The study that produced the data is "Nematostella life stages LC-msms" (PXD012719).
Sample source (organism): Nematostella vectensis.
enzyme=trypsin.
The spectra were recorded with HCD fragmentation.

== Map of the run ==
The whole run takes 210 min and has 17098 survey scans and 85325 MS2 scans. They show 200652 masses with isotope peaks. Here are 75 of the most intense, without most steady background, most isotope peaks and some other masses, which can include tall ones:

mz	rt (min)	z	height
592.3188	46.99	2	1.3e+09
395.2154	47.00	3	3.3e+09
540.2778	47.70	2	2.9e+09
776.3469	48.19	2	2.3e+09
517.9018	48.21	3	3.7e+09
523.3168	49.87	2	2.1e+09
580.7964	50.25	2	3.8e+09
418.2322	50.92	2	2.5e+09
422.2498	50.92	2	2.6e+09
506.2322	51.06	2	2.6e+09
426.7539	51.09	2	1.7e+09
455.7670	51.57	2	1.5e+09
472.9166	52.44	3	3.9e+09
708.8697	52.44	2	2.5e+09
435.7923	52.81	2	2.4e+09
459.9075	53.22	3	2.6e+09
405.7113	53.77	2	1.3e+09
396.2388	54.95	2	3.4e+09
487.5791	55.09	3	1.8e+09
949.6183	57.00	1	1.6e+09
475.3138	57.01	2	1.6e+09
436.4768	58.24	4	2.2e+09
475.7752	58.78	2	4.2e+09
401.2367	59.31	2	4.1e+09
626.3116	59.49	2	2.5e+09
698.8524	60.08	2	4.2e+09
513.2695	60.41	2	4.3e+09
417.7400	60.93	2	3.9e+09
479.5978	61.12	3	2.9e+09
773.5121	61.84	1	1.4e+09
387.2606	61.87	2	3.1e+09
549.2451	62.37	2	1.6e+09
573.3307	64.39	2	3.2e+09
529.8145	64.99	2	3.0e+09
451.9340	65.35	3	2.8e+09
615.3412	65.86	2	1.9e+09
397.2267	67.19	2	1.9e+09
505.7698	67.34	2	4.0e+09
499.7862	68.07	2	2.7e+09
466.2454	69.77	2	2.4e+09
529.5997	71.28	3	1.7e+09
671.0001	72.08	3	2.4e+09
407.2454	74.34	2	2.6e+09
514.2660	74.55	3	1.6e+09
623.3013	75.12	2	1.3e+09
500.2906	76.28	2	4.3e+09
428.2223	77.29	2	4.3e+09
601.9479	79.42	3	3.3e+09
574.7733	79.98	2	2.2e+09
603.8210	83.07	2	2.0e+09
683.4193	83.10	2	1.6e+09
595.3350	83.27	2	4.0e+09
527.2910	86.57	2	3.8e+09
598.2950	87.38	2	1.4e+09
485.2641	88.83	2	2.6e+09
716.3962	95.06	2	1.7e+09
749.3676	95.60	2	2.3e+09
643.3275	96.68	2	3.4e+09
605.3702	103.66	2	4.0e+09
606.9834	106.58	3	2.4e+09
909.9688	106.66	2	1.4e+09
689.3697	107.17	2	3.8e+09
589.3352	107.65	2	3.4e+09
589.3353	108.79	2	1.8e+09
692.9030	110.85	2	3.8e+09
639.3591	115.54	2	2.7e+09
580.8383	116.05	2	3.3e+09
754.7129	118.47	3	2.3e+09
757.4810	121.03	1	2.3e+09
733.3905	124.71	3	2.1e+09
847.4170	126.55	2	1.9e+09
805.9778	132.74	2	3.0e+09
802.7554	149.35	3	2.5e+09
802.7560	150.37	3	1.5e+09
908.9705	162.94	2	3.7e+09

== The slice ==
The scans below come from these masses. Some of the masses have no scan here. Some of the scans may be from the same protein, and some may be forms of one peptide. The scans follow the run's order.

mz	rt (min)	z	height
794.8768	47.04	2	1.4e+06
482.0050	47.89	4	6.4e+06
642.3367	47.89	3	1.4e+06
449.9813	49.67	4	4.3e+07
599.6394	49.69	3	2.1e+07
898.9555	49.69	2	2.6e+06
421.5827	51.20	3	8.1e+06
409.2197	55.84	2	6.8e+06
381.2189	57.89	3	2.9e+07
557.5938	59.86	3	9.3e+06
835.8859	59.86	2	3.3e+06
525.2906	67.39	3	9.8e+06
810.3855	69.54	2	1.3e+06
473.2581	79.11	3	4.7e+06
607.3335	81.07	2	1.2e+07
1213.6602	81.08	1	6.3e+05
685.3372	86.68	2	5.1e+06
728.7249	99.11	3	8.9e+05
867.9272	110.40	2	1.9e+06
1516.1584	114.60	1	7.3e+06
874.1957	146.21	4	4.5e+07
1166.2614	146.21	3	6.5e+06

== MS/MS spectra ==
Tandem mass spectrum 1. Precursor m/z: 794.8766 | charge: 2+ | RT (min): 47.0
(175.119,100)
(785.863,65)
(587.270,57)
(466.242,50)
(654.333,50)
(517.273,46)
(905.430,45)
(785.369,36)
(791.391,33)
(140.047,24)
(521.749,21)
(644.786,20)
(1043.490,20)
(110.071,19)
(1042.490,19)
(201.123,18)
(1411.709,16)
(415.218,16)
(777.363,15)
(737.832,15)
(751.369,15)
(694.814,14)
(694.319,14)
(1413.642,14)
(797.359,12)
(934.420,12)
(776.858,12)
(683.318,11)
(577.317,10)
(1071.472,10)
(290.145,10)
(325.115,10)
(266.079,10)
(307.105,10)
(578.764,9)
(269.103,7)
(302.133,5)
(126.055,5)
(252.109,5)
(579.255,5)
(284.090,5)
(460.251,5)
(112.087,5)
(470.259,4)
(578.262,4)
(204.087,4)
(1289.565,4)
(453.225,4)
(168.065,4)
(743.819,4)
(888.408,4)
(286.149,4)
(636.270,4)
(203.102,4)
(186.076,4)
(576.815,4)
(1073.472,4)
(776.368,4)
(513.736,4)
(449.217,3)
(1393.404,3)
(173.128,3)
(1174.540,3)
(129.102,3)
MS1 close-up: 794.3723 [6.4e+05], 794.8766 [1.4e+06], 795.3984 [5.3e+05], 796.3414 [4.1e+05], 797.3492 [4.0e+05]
Annotation: y1 +R 175.119, y2 +D 290.145, y4 +AV 460.251, y5 +G 517.273, y6 +H 654.333, y7 +H 791.391, y8 +N 905.430, y8 2+ 453.225, y9 +H 1042.490, y9 2+ 521.749, y10 2+ +M 587.270, y11 2+ +D 644.786, y12 2+ +V 694.319, y13 2+ +S 737.832, b2 +LS 201.123, b4 +VD 415.218, b6 +MH 683.318, b7 +N 797.359, b8 +H 934.420, b9 +H 1071.472, b13 1413.642, y8-NH3 888.408, y10-H2O 2+ 578.262, y10-NH3 2+ 578.764, y11-NH3 2+ 636.270, a2 173.128, a9 1043.490, p-H2O 2+ 785.369, p-NH3 2+ 785.863, int(HN) 252.109, int(SVD) 302.133, immonium H 110.071, immonium R-NH3 112.087, y12 2+ iso1 694.814
Ranked matches: {"LSVDMHNHHGAVDR at M+1": "99%"}
Source protein: Uncharacterized protein (NEMVEDRAFT_v1g242245, A7S1R9)

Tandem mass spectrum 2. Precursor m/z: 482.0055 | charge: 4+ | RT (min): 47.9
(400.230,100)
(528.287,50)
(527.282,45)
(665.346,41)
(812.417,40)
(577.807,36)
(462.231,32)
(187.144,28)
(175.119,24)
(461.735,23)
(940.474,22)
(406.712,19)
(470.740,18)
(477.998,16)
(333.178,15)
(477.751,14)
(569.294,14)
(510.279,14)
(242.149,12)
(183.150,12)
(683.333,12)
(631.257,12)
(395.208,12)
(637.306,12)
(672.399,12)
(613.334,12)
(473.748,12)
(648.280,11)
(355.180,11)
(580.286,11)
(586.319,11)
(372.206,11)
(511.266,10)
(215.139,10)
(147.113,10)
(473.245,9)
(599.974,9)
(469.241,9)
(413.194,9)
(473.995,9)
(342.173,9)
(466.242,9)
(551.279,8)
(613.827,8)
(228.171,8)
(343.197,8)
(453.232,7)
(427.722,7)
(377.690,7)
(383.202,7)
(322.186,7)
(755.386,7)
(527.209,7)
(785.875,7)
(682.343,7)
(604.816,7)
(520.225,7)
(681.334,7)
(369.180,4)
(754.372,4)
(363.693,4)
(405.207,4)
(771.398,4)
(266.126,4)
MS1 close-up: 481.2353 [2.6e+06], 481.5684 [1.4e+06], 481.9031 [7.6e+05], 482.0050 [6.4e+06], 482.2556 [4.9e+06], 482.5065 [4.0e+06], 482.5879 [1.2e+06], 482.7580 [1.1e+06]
Annotation: y1 +R 175.119, y3 +PQ 400.230, y4 +Q 528.287, y5 +H 665.346, y5 2+ 333.178, y6 +F 812.417, y6 2+ 406.712, y7 +Q 940.474, y7 2+ 470.740, y8 2+ +I 527.282, y9 2+ +T 577.807, b2 +KV 228.171, b5 +KDD 586.319, b7 +NA 771.398, y3-NH3 383.202, y4-H2O 510.279, y4-NH3 511.266, y7-NH3 2+ 462.231, y10-NH3 2+ 604.816, b5-NH3 569.294, b6-NH3 683.333, b6-NH3 2+ 342.173, b7-NH3 754.372, b7-NH3 2+ 377.690, b8-H2O 2+ 427.722, p-NH3 4+ 477.751, int(TI-CO) 187.144, int(TI) 215.139, int(IQ) 242.149, int(HQ) 266.126, int(VKD) 343.197, int(QFH) 413.194, p-NH3 4+ iso1 477.998
Ranked matches: {"KVKDDNATIQFHQPQR": "99%"}
Source protein: Bifunctional lysine-specific demethylase and histidyl-hydroxylase (NEMVEDRAFT_v1g230798, A7SRW5)

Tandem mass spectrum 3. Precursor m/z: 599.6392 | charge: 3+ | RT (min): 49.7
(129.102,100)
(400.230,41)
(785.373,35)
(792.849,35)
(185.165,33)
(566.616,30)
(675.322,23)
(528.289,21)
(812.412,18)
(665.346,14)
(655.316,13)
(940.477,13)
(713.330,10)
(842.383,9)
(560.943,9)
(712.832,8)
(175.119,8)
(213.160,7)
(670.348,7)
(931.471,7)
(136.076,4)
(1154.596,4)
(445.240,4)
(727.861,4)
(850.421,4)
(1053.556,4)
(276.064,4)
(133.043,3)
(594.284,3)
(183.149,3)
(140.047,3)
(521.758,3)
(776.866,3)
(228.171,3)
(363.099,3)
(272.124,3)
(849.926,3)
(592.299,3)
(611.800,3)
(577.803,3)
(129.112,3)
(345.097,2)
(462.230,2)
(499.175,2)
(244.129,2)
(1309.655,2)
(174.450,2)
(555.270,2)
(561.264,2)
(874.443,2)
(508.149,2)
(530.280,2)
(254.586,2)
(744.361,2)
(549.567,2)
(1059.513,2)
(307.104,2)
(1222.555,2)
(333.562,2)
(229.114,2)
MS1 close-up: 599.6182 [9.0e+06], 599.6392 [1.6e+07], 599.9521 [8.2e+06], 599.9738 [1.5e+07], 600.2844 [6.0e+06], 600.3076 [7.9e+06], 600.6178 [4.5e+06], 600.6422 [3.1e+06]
Compared with scan 2, this peptide measures about 128.10 Da lighter. Shared peaks include scan 2's y1, y3, y4, y5, y6, y7 and y9 2+.
Annotation: y1 +R 175.119, y3 +PQ 400.230, y4 +Q 528.289, y5 +H 665.346, y6 +F 812.412, y7 +Q 940.477, y8 +I 1053.556, y9 +T 1154.596, y9 2+ 577.803, y11 2+ +NA 670.348, y12 2+ +D 727.861, y13 2+ +D 785.373, y14 3+ +K 566.616, b2 +VK 228.171, b7 744.361, y7-NH3 2+ 462.230, y13-NH3 2+ 776.866, immonium R 129.112
Ranked matches: {"VKDDNATIQFHQPQR": "99%"}
Source protein: Bifunctional lysine-specific demethylase and histidyl-hydroxylase (NEMVEDRAFT_v1g230798, A7SRW5)

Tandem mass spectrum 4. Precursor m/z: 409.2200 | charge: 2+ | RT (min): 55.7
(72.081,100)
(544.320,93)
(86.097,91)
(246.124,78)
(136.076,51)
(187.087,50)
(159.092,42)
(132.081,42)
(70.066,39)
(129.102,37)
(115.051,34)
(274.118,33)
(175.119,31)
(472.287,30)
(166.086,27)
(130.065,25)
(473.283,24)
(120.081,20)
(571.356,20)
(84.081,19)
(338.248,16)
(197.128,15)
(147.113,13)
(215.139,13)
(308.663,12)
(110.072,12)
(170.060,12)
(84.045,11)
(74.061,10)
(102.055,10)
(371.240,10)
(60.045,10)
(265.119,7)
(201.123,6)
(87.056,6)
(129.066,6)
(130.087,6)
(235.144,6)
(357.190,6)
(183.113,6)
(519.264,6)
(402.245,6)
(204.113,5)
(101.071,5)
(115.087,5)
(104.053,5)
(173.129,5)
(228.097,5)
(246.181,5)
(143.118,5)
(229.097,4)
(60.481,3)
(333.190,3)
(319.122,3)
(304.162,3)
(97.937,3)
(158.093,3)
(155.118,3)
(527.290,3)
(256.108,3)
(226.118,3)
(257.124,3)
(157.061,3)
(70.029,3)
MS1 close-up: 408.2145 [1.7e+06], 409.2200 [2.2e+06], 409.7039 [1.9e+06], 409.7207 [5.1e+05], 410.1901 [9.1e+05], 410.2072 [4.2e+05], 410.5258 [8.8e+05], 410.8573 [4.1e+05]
Annotation: y1 +R 175.119, y3 +NL 402.245, y4 +A 473.283, y5 +A 544.320, b2 +SW 274.118, y1-NH3 158.093, y5-NH3 527.290, y6-NH3 2+ 357.190, b2-H2O 256.108, a1 60.045, a2 246.124, int(AAN) 257.124, immonium L/I 86.097, immonium N 87.056, immonium W 159.092
Ranked matches: {"SWAANLR": "95%"}
Source protein: EIF-4F 25 kDa subunit (NEMVEDRAFT_v1g196099, A7REQ6)

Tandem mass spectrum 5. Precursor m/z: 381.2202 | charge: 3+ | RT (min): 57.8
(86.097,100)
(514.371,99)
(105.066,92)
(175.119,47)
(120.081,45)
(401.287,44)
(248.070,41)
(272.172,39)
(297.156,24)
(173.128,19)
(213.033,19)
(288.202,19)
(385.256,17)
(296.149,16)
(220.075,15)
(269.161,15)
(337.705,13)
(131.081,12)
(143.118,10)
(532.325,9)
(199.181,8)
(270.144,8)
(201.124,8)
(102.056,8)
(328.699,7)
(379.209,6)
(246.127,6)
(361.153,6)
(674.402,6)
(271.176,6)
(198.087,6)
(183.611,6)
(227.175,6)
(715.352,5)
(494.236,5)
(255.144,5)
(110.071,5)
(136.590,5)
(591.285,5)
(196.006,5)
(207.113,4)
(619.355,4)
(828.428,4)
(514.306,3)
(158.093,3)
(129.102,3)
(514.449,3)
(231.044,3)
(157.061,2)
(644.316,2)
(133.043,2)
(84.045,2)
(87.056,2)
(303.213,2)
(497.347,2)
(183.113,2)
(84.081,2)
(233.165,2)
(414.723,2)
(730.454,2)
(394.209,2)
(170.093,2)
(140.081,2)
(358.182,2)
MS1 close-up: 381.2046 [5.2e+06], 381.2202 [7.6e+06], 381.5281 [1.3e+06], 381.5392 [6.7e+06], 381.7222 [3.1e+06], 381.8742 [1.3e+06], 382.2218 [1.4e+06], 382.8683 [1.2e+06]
Annotation: y6 644.316, y7 +A 715.352, y7 2+ 358.182, y8 +L 828.428, y8 2+ 414.723, b2 +IS 201.124, y1-H2O 129.102, b2-H2O 183.113, a2 173.128, immonium K-NH3 84.081, immonium L/I 86.097, immonium H 110.071
Ranked matches: {"ISLLAMHAASK": "40%", "other": "60%"}
Source protein: Uncharacterized protein (NEMVEDRAFT_v1g242245, A7S1R9), if the peptide is right

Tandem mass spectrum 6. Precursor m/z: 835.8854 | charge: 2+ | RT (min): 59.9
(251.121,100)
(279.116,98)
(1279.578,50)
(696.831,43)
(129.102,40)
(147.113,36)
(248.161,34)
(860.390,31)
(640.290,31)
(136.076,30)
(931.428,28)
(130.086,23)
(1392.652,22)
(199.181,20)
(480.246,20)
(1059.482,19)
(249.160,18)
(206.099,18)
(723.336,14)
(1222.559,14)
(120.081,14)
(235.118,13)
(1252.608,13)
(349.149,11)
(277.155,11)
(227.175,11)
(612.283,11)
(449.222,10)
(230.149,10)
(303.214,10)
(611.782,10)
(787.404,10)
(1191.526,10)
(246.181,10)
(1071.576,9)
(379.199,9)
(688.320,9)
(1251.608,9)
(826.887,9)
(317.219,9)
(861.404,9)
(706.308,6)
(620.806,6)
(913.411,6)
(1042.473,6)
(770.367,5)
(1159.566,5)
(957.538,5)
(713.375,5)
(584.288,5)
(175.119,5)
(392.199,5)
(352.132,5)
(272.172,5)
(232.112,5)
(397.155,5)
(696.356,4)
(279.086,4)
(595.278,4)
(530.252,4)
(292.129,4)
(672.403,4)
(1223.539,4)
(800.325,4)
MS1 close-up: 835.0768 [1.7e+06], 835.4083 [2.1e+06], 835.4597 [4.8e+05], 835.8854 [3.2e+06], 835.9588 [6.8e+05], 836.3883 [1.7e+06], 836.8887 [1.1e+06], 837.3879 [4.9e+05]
Annotation: y1 +K 147.113, y2 +T 248.161, y3 +M 379.199, y4 +T 480.246, y5 +D 595.278, y6 +Q 723.336, y7 +H 860.390, y8 +A 931.428, y9 +Q 1059.482, y9 2+ 530.252, y10 +Y 1222.559, y10 2+ 611.782, y11 +G 1279.578, y11 2+ 640.290, y12 +I 1392.652, y12 2+ 696.831, y13 2+ +F 770.367, b2 +MF 279.116, b3 +I 392.199, b4 +G 449.222, b5 +Y 612.283, b10 1191.526, y1-H2O 129.102, y1-NH3 130.086, y2-H2O 230.149, y6-NH3 706.308, y8-H2O 913.411, y9-NH3 1042.473, y12-NH3 2+ 688.320, a2 251.121, a5 584.288, p-H2O 2+ 826.887, int(YQ) 292.129, int(GYQ) 349.149, immonium F 120.081, immonium Y 136.076
Ranked matches: {"MFIGYQAHQDTMTK": "99%"}
Source protein: EIF-4F 25 kDa subunit (NEMVEDRAFT_v1g196099, A7REQ6)

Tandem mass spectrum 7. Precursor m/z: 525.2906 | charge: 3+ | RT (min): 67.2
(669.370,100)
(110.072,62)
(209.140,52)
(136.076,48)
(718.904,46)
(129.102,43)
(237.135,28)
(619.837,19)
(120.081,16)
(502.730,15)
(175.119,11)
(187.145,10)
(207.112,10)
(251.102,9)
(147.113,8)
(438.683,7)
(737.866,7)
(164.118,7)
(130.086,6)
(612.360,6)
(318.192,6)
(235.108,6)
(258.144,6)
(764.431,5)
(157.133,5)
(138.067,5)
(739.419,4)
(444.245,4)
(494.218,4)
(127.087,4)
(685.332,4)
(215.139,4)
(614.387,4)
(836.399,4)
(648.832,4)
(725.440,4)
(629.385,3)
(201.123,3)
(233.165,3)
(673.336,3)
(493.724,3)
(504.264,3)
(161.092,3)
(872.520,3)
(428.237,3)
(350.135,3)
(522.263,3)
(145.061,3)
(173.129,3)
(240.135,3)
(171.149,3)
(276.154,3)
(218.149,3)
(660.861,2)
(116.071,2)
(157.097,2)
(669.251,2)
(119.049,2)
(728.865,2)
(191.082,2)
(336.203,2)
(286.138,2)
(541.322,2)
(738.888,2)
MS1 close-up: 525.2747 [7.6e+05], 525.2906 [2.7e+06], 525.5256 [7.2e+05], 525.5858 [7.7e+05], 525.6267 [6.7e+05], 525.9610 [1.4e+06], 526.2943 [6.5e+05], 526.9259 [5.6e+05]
Annotation: y1 +R 175.119, y5 629.385, y10 2+ 619.837, y11 2+ +V 669.370, y12 2+ +V 718.904, b2 +HV 237.135, b3 +V 336.203, b5 +GE 522.263, b6 +Y 685.332, y3-NH3 428.237, y4-NH3 541.322, y5-NH3 612.360, y6-NH3 725.440, y11-NH3 2+ 660.861, b3-H2O 318.192, a2 209.140, int(VG-CO) 129.102, int(VG) 157.097, int(VGE) 286.138, int(GEY) 350.135, immonium H 110.072, immonium F 120.081, immonium Y 136.076
Ranked matches: {"HVVGEYFIAINRR": "99%"}
Source protein: Uncharacterized protein (NEMVEDRAFT_v1g242245, A7S1R9)

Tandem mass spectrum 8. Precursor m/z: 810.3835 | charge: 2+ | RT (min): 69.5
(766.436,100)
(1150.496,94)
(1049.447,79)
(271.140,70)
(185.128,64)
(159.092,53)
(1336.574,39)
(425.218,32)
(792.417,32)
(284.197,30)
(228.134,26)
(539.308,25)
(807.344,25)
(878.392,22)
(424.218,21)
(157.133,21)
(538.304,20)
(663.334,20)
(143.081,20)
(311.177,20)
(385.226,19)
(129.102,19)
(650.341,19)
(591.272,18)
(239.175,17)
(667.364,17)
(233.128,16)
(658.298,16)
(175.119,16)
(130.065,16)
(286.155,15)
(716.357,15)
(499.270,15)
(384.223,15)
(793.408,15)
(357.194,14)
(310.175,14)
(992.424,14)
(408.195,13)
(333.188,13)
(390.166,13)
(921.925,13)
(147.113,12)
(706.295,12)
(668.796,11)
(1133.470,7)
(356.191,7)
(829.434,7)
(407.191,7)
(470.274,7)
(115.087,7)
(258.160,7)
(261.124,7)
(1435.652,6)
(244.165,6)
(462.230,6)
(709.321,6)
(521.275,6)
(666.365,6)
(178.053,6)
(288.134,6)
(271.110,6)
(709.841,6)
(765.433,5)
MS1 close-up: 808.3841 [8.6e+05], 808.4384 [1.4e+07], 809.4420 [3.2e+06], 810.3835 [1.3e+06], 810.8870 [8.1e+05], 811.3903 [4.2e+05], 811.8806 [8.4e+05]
Annotation: y1 +R 175.119, y3 +GT 333.188, y4 +E 462.230, y5 +E 591.272, y6 +D 706.295, y7 +T 807.344, y8 +A 878.392, y9 +N 992.424, y10 +G 1049.447, y11 +T 1150.496, y12 +W 1336.574, y12 2+ 668.796, y13 +V 1435.652, b2 +IA 185.128, b3 +V 284.197, b4 +W 470.274, y2-H2O 258.160, y11-NH3 1133.470, y13-H2O 2+ 709.321, a2 157.133, int(VW) 286.155, int(WT) 288.134, int(AVW) 357.194, immonium W 159.092
Ranked matches: {"IAVWTGNATDEEGTR": "99%"}
Source protein: EIF-4F 25 kDa subunit (NEMVEDRAFT_v1g196099, A7REQ6)

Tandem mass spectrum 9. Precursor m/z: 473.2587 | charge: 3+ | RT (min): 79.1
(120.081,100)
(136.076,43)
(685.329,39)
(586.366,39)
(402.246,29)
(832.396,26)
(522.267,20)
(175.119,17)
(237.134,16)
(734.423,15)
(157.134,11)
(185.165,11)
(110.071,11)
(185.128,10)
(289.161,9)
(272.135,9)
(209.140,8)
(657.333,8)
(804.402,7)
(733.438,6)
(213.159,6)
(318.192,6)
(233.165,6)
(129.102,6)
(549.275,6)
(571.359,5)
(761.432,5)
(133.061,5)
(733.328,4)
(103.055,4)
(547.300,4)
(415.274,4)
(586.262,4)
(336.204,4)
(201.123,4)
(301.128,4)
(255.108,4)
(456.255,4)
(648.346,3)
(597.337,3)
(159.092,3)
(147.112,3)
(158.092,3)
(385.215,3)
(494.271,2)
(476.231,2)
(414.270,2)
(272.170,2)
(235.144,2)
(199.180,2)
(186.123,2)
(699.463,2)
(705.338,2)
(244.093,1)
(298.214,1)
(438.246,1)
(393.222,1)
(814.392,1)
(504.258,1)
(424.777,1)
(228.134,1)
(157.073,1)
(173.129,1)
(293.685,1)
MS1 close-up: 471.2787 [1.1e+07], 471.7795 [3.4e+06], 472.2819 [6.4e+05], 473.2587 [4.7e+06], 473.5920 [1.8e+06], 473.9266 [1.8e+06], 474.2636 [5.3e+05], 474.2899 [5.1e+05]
Relative to scan 7, the neutral mass is about 156.10 Da lighter. Recurring here: scan 7's b2, b3, b5, b6 and y1.
Annotation: y1 +R 175.119, y2 +N 289.161, y3 +I 402.246, y5 +IA 586.366, y5 2+ 293.685, y6 +F 733.438, b2 +HV 237.134, b3 +V 336.204, b4 +G 393.222, b5 +E 522.267, b6 +Y 685.329, b7 +F 832.396, y1-NH3 158.092, y2-NH3 272.135, y3-NH3 385.215, y4-NH3 456.255, b3-H2O 318.192, b5-H2O 504.258, b7-H2O 814.392, a2 209.140, a5 494.271, a6 657.333, a7 804.402, int(IA-CO) 157.134, int(IA) 185.128, int(IN) 228.134, int(IAI) 298.214, immonium H 110.071, immonium F 120.081, immonium Y 136.076
Ranked matches: {"HVVGEYFIAINR": "99%"}
Source protein: Uncharacterized protein (NEMVEDRAFT_v1g242245, A7S1R9)

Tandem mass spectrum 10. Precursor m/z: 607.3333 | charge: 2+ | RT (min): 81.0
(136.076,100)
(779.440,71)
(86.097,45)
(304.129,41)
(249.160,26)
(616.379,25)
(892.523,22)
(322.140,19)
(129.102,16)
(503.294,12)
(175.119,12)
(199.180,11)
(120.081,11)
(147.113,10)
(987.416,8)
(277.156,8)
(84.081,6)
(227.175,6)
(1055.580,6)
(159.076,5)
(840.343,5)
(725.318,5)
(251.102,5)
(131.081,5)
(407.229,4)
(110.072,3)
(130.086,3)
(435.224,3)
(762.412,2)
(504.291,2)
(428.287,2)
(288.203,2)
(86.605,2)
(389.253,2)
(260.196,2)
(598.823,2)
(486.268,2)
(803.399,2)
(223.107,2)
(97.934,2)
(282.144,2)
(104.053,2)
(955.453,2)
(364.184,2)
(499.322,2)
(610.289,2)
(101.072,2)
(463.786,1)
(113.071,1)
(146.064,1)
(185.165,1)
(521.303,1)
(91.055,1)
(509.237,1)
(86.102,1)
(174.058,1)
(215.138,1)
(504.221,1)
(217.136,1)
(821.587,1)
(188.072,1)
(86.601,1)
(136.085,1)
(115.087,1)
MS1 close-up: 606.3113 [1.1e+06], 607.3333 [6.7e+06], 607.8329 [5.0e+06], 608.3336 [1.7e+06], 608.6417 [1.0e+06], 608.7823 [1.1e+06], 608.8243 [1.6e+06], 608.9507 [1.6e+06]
Annotation: y1 +R 175.119, y2 +I 288.203, y3 +T 389.253, y4 +N 503.294, y5 +L 616.379, y6 +Y 779.440, y7 +I 892.523, y8 +Y 1055.580, b2 +AS 159.076, b3 +Y 322.140, b4 +I 435.224, y4-NH3 486.268, y6-NH3 762.412, b3-H2O 304.129, a2 131.081, a4 407.229, p-NH3 2+ 598.823, int(TI) 215.138, int(SY-CO) 223.107, int(YI-CO) 249.160, int(SY) 251.102, int(YI) 277.156, int(SYI) 364.184, immonium L/I 86.097, immonium Y 136.076
Ranked matches: {"ASYIYLNTIR": "99%"}
Source protein: Band 7 domain-containing protein (NEMVEDRAFT_v1g231988, A7RM36)

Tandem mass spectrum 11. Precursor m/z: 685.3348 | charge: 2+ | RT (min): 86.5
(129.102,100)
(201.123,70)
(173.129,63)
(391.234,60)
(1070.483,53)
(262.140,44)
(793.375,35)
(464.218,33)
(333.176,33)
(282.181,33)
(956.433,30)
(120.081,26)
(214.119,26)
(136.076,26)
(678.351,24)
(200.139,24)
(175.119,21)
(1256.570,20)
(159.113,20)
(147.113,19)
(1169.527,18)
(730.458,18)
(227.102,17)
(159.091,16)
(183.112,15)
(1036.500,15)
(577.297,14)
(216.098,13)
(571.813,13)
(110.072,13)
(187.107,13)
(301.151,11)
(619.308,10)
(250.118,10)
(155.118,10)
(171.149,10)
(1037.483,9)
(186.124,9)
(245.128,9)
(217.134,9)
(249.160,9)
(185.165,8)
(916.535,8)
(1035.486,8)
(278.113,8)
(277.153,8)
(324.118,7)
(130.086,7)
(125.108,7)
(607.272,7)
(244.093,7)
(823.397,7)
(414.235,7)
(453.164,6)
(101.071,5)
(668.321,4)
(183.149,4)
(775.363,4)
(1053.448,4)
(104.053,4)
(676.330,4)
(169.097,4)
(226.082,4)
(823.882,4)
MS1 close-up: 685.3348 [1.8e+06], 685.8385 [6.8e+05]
Annotation: y2 +KD 262.140, y3 +A 333.176, y4 +M 464.218, y6 +TL 678.351, y8 +YD 956.433, y9 +N 1070.483, y11 +SV 1256.570, b2 +LS 201.123, b4 +VN 414.235, b5 +Y 577.297, b7 +DT 793.375, b9 +LM 1037.483, y9-NH3 1053.448, b2-H2O 183.112, b3-H2O 282.181, b7-H2O 775.363, a2 173.129, p-H2O 2+ 676.330, int(SV-CO) 159.113, int(SV-H2O) 169.097, int(VN-CO) 186.124, int(SV) 187.107, int(AK) 200.139, int(VN) 214.119, int(NY-CO) 250.118, int(NY) 278.113, int(SVN) 301.151, immonium M 104.053, immonium Y 136.076
Ranked matches: {"LSVNYDTLMAKD": "99%"}
Source protein: Band 7 domain-containing protein (NEMVEDRAFT_v1g231988, A7RM36)

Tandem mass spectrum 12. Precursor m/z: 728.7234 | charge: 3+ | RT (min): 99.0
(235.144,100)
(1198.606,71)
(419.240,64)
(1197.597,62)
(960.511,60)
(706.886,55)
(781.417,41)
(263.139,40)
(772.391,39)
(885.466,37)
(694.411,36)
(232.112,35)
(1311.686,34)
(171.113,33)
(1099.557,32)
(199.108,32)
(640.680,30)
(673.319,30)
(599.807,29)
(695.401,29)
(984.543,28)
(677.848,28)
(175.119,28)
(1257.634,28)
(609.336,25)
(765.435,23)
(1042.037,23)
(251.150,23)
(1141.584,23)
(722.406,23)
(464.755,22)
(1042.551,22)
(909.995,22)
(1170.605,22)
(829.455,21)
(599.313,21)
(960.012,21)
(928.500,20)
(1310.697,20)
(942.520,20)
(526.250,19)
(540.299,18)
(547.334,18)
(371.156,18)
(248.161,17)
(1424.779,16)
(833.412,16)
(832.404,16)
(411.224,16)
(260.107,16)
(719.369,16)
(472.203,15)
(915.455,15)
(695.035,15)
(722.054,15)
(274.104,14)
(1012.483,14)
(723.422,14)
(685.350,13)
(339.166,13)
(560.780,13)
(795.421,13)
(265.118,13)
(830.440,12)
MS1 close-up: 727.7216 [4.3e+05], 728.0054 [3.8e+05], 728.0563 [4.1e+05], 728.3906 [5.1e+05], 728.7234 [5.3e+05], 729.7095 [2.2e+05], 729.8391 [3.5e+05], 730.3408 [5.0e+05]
Annotation: y1 +R 175.119, y3 +PF 419.240, y4 +K 547.334, y5 +F 694.411, y6 +A 765.435, y7 +Y 928.500, y7 2+ 464.755, y10 +GPD 1197.597, y10 2+ 599.313, y11 +I 1310.697, y17 2+ 960.012, b2 +VY 263.139, b9 984.543, a2 235.144, p-NH3 3+ 722.054, y17 2+ iso1 960.511, y10 iso1 1198.606
Ranked matches: {"VYTSGLHLIGPDYAFKPFR at M+3": "99%"}
Source protein: Band 7 domain-containing protein (NEMVEDRAFT_v1g231988, A7RM36)

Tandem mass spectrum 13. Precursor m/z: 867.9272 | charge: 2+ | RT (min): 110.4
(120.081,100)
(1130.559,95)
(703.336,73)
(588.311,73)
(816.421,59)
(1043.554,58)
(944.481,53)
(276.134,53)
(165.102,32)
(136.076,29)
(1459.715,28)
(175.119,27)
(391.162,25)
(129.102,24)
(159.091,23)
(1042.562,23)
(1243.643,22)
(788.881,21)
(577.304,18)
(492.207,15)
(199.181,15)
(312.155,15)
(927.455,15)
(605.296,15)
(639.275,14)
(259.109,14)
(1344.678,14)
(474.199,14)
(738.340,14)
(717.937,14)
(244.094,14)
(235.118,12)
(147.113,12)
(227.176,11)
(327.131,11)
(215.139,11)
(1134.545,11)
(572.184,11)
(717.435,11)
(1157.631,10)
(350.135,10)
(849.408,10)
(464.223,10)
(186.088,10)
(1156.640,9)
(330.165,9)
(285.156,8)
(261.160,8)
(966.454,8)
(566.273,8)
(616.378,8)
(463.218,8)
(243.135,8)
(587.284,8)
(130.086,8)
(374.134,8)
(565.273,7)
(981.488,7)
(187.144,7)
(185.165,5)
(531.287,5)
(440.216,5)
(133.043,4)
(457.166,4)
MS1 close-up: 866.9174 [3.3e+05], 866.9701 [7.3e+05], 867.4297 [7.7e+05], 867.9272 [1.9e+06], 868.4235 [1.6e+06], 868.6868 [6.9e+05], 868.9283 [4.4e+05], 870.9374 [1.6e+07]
Annotation: y1 +R 175.119, y4 +NLE 531.287, y5 +G 588.311, y6 +N(deam) 703.336, y7 +L 816.421, y8 +Q 944.481, y9 +W 1130.559, y10 +L 1243.643, y12 +DT 1459.715, b2 +FQ 276.134, b3 +D 391.162, b4 +T 492.207, b5 +L 605.296, y8-NH3 927.455, b2-NH3 259.109, b3-NH3 374.134, b4-H2O 474.199, b5-H2O 587.284, int(TL-CO) 187.144, int(TL) 215.139, int(LE) 243.135, int(QD) 244.094, int(GNL) 285.156, int(DTL-H2O) 312.155, int(DTL) 330.165, immonium F 120.081, immonium W 159.091
Ranked matches: {"FQDTLWQLN(deam)GNLER": "99%"}
Source protein: Bifunctional lysine-specific demethylase and histidyl-hydroxylase (NEMVEDRAFT_v1g230798, A7SRW5)

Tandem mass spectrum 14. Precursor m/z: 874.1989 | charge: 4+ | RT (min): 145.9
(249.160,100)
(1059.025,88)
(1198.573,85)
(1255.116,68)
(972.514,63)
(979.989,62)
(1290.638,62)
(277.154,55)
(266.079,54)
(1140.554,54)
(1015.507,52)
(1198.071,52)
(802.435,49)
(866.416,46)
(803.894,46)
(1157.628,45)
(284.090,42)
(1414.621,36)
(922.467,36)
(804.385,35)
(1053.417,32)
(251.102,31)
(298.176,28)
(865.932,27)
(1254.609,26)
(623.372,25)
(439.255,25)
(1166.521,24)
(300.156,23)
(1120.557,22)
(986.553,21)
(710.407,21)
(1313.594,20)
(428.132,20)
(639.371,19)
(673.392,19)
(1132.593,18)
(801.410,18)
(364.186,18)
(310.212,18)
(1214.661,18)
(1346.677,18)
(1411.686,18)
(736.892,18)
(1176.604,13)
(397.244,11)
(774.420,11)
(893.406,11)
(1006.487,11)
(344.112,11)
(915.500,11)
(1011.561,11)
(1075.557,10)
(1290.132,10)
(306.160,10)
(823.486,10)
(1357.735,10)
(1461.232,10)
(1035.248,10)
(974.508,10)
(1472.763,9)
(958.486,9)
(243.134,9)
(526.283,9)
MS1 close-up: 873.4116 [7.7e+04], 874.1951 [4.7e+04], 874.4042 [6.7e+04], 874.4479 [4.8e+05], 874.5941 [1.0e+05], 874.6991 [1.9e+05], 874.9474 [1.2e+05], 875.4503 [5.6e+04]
Annotation: y6 774.420, y8 +PT 972.514, y10 +GK 1157.628, y12 +SI 1357.735, y13 +D 1472.763, y13 2+ 736.892, y14 2+ +E 801.410, y15 2+ +E 865.932, y16 2+ +L 922.467, y17 2+ +D 979.989, y18 2+ +A 1015.507, y19 2+ +S 1059.025, y20 2+ +Y 1140.554, y21 2+ +D 1198.071, y22 2+ +L 1254.609, y23 2+ +A 1290.132, y24 2+ +L 1346.677, b2 +LY 277.154, b3 +S 364.186, b6 +PLV 673.392, b7 +E 802.435, b9 +LA 986.553, b11 +LD 1214.661, y18-H2O 2+ 1006.487, a2 249.160, int(EL) 243.134, int(YS) 251.102, int(SPL) 298.176, int(ALD) 300.156, int(PLV) 310.212, int(SPLV) 397.244, int(PLVE) 439.255, int(PLVELA) 623.372, y21 2+ iso1 1198.573, y22 2+ iso1 1255.116
Ranked matches: {"LYSPLVELALDYSADLEEDSIGKPTHEFTLK": "99%"}
Source protein: Bifunctional lysine-specific demethylase and histidyl-hydroxylase (NEMVEDRAFT_v1g230798, A7SRW5)

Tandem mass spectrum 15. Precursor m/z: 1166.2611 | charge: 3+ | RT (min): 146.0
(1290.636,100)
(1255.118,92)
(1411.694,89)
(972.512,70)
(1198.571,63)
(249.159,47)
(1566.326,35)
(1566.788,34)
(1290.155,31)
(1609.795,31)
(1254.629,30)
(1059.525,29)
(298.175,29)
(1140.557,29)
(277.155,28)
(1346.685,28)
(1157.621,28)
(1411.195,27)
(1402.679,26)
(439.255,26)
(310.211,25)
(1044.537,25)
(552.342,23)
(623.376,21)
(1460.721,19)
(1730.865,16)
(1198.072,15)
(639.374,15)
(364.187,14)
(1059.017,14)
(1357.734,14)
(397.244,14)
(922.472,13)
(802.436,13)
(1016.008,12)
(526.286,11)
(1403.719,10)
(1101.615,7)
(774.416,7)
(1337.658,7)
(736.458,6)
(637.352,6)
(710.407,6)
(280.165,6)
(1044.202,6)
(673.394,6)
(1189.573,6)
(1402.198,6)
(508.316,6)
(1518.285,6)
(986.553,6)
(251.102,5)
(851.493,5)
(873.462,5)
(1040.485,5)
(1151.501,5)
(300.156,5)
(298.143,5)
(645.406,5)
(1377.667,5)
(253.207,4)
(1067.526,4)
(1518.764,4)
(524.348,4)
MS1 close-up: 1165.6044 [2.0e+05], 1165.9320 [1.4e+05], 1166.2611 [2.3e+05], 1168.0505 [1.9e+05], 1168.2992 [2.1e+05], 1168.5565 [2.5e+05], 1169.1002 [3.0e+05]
Annotation: y4 508.316, y5 +E 637.352, y6 +H 774.416, y8 +PT 972.512, y10 +GK 1157.621, y12 +SI 1357.734, y15 +EED 1730.865, y16 2+ +L 922.472, y19 2+ +SAD 1059.017, y20 2+ +Y 1140.557, y21 2+ +D 1198.072, y22 2+ +L 1254.629, y24 2+ +LA 1346.685, y25 2+ +E 1411.195, y26 2+ +V 1460.721, y28 3+ +PL 1044.202, b2 +LY 277.155, b3 +S 364.187, b6 +PLV 673.394, b7 +E 802.436, b9 +LA 986.553, y21-NH3 2+ 1189.573, y24-H2O 2+ 1337.658, y25-H2O 2+ 1402.198, y25-NH3 2+ 1402.679, a2 249.159, int(SPL-H2O) 280.165, int(SPL) 298.175, int(ALD) 300.156, int(PLV) 310.211, int(SPLV) 397.244, int(PLVE) 439.255, int(PLVEL) 552.342, int(PLVELA) 623.376, y28 3+ iso1 1044.537, y19 2+ iso1 1059.525, y21 2+ iso1 1198.571, y25 2+ iso1 1411.694
Ranked matches: {"LYSPLVELALDYSADLEEDSIGKPTHEFTLK at M+3": "99%"}
Source protein: Bifunctional lysine-specific demethylase and histidyl-hydroxylase (NEMVEDRAFT_v1g230798, A7SRW5)

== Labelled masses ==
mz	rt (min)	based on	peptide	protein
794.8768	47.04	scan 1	LSVDMHNHHGAVDR at M+1	Uncharacterized protein (A7S1R9)
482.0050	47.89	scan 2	KVKDDNATIQFHQPQR	Bifunctional lysine-specific demethylase and histidyl-hydroxylase (A7SRW5)
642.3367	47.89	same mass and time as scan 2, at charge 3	KVKDDNATIQFHQPQR	Bifunctional lysine-specific demethylase and histidyl-hydroxylase (A7SRW5)
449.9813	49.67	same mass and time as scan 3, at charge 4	VKDDNATIQFHQPQR	Bifunctional lysine-specific demethylase and histidyl-hydroxylase (A7SRW5)
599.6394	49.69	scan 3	VKDDNATIQFHQPQR	Bifunctional lysine-specific demethylase and histidyl-hydroxylase (A7SRW5)
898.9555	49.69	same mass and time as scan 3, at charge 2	VKDDNATIQFHQPQR	Bifunctional lysine-specific demethylase and histidyl-hydroxylase (A7SRW5)
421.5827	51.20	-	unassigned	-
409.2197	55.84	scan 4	SWAANLR	EIF-4F 25 kDa subunit (A7REQ6)
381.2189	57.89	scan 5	ISLLAMHAASK (only a guess)	Uncharacterized protein (A7S1R9), if the peptide is right
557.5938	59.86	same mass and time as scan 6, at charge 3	MFIGYQAHQDTMTK	EIF-4F 25 kDa subunit (A7REQ6)
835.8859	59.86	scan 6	MFIGYQAHQDTMTK	EIF-4F 25 kDa subunit (A7REQ6)
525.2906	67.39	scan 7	HVVGEYFIAINRR	Uncharacterized protein (A7S1R9)
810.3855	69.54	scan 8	IAVWTGNATDEEGTR	EIF-4F 25 kDa subunit (A7REQ6)
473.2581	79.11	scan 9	HVVGEYFIAINR	Uncharacterized protein (A7S1R9)
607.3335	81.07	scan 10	ASYIYLNTIR	Band 7 domain-containing protein (A7RM36)
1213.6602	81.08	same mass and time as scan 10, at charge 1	ASYIYLNTIR	Band 7 domain-containing protein (A7RM36)
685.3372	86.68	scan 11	LSVNYDTLMAKD	Band 7 domain-containing protein (A7RM36)
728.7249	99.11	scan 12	VYTSGLHLIGPDYAFKPFR at M+3	Band 7 domain-containing protein (A7RM36)
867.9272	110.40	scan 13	FQDTLWQLN(deam)GNLER	Bifunctional lysine-specific demethylase and histidyl-hydroxylase (A7SRW5)
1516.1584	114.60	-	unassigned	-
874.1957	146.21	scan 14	LYSPLVELALDYSADLEEDSIGKPTHEFTLK	Bifunctional lysine-specific demethylase and histidyl-hydroxylase (A7SRW5)
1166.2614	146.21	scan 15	LYSPLVELALDYSADLEEDSIGKPTHEFTLK at M+3	Bifunctional lysine-specific demethylase and histidyl-hydroxylase (A7SRW5)

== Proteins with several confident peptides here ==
- Scans 1, 7 and 9: 3 peptides of Uncharacterized protein (NEMVEDRAFT_v1g242245, A7S1R9). These scans cover residues 187-199 and 301-314 of its 347 residues. Scan 5 may belong here too.
- Scans 2, 3, 13, 14 and 15: 4 peptides of Bifunctional lysine-specific demethylase and histidyl-hydroxylase (NEMVEDRAFT_v1g230798, A7SRW5). These scans cover residues 133-162 and 204-234 of its 269 residues.
- Scans 4, 6 and 8: 3 peptides of EIF-4F 25 kDa subunit (NEMVEDRAFT_v1g196099, A7REQ6). These scans cover residues 21-27, 129-143 and 159-172 of its 183 residues.
- Scans 10, 11 and 12: 3 peptides of Band 7 domain-containing protein (NEMVEDRAFT_v1g231988, A7RM36). These scans cover residues 2426-2444, 2673-2682 and 2689-2700 of its 2700 residues.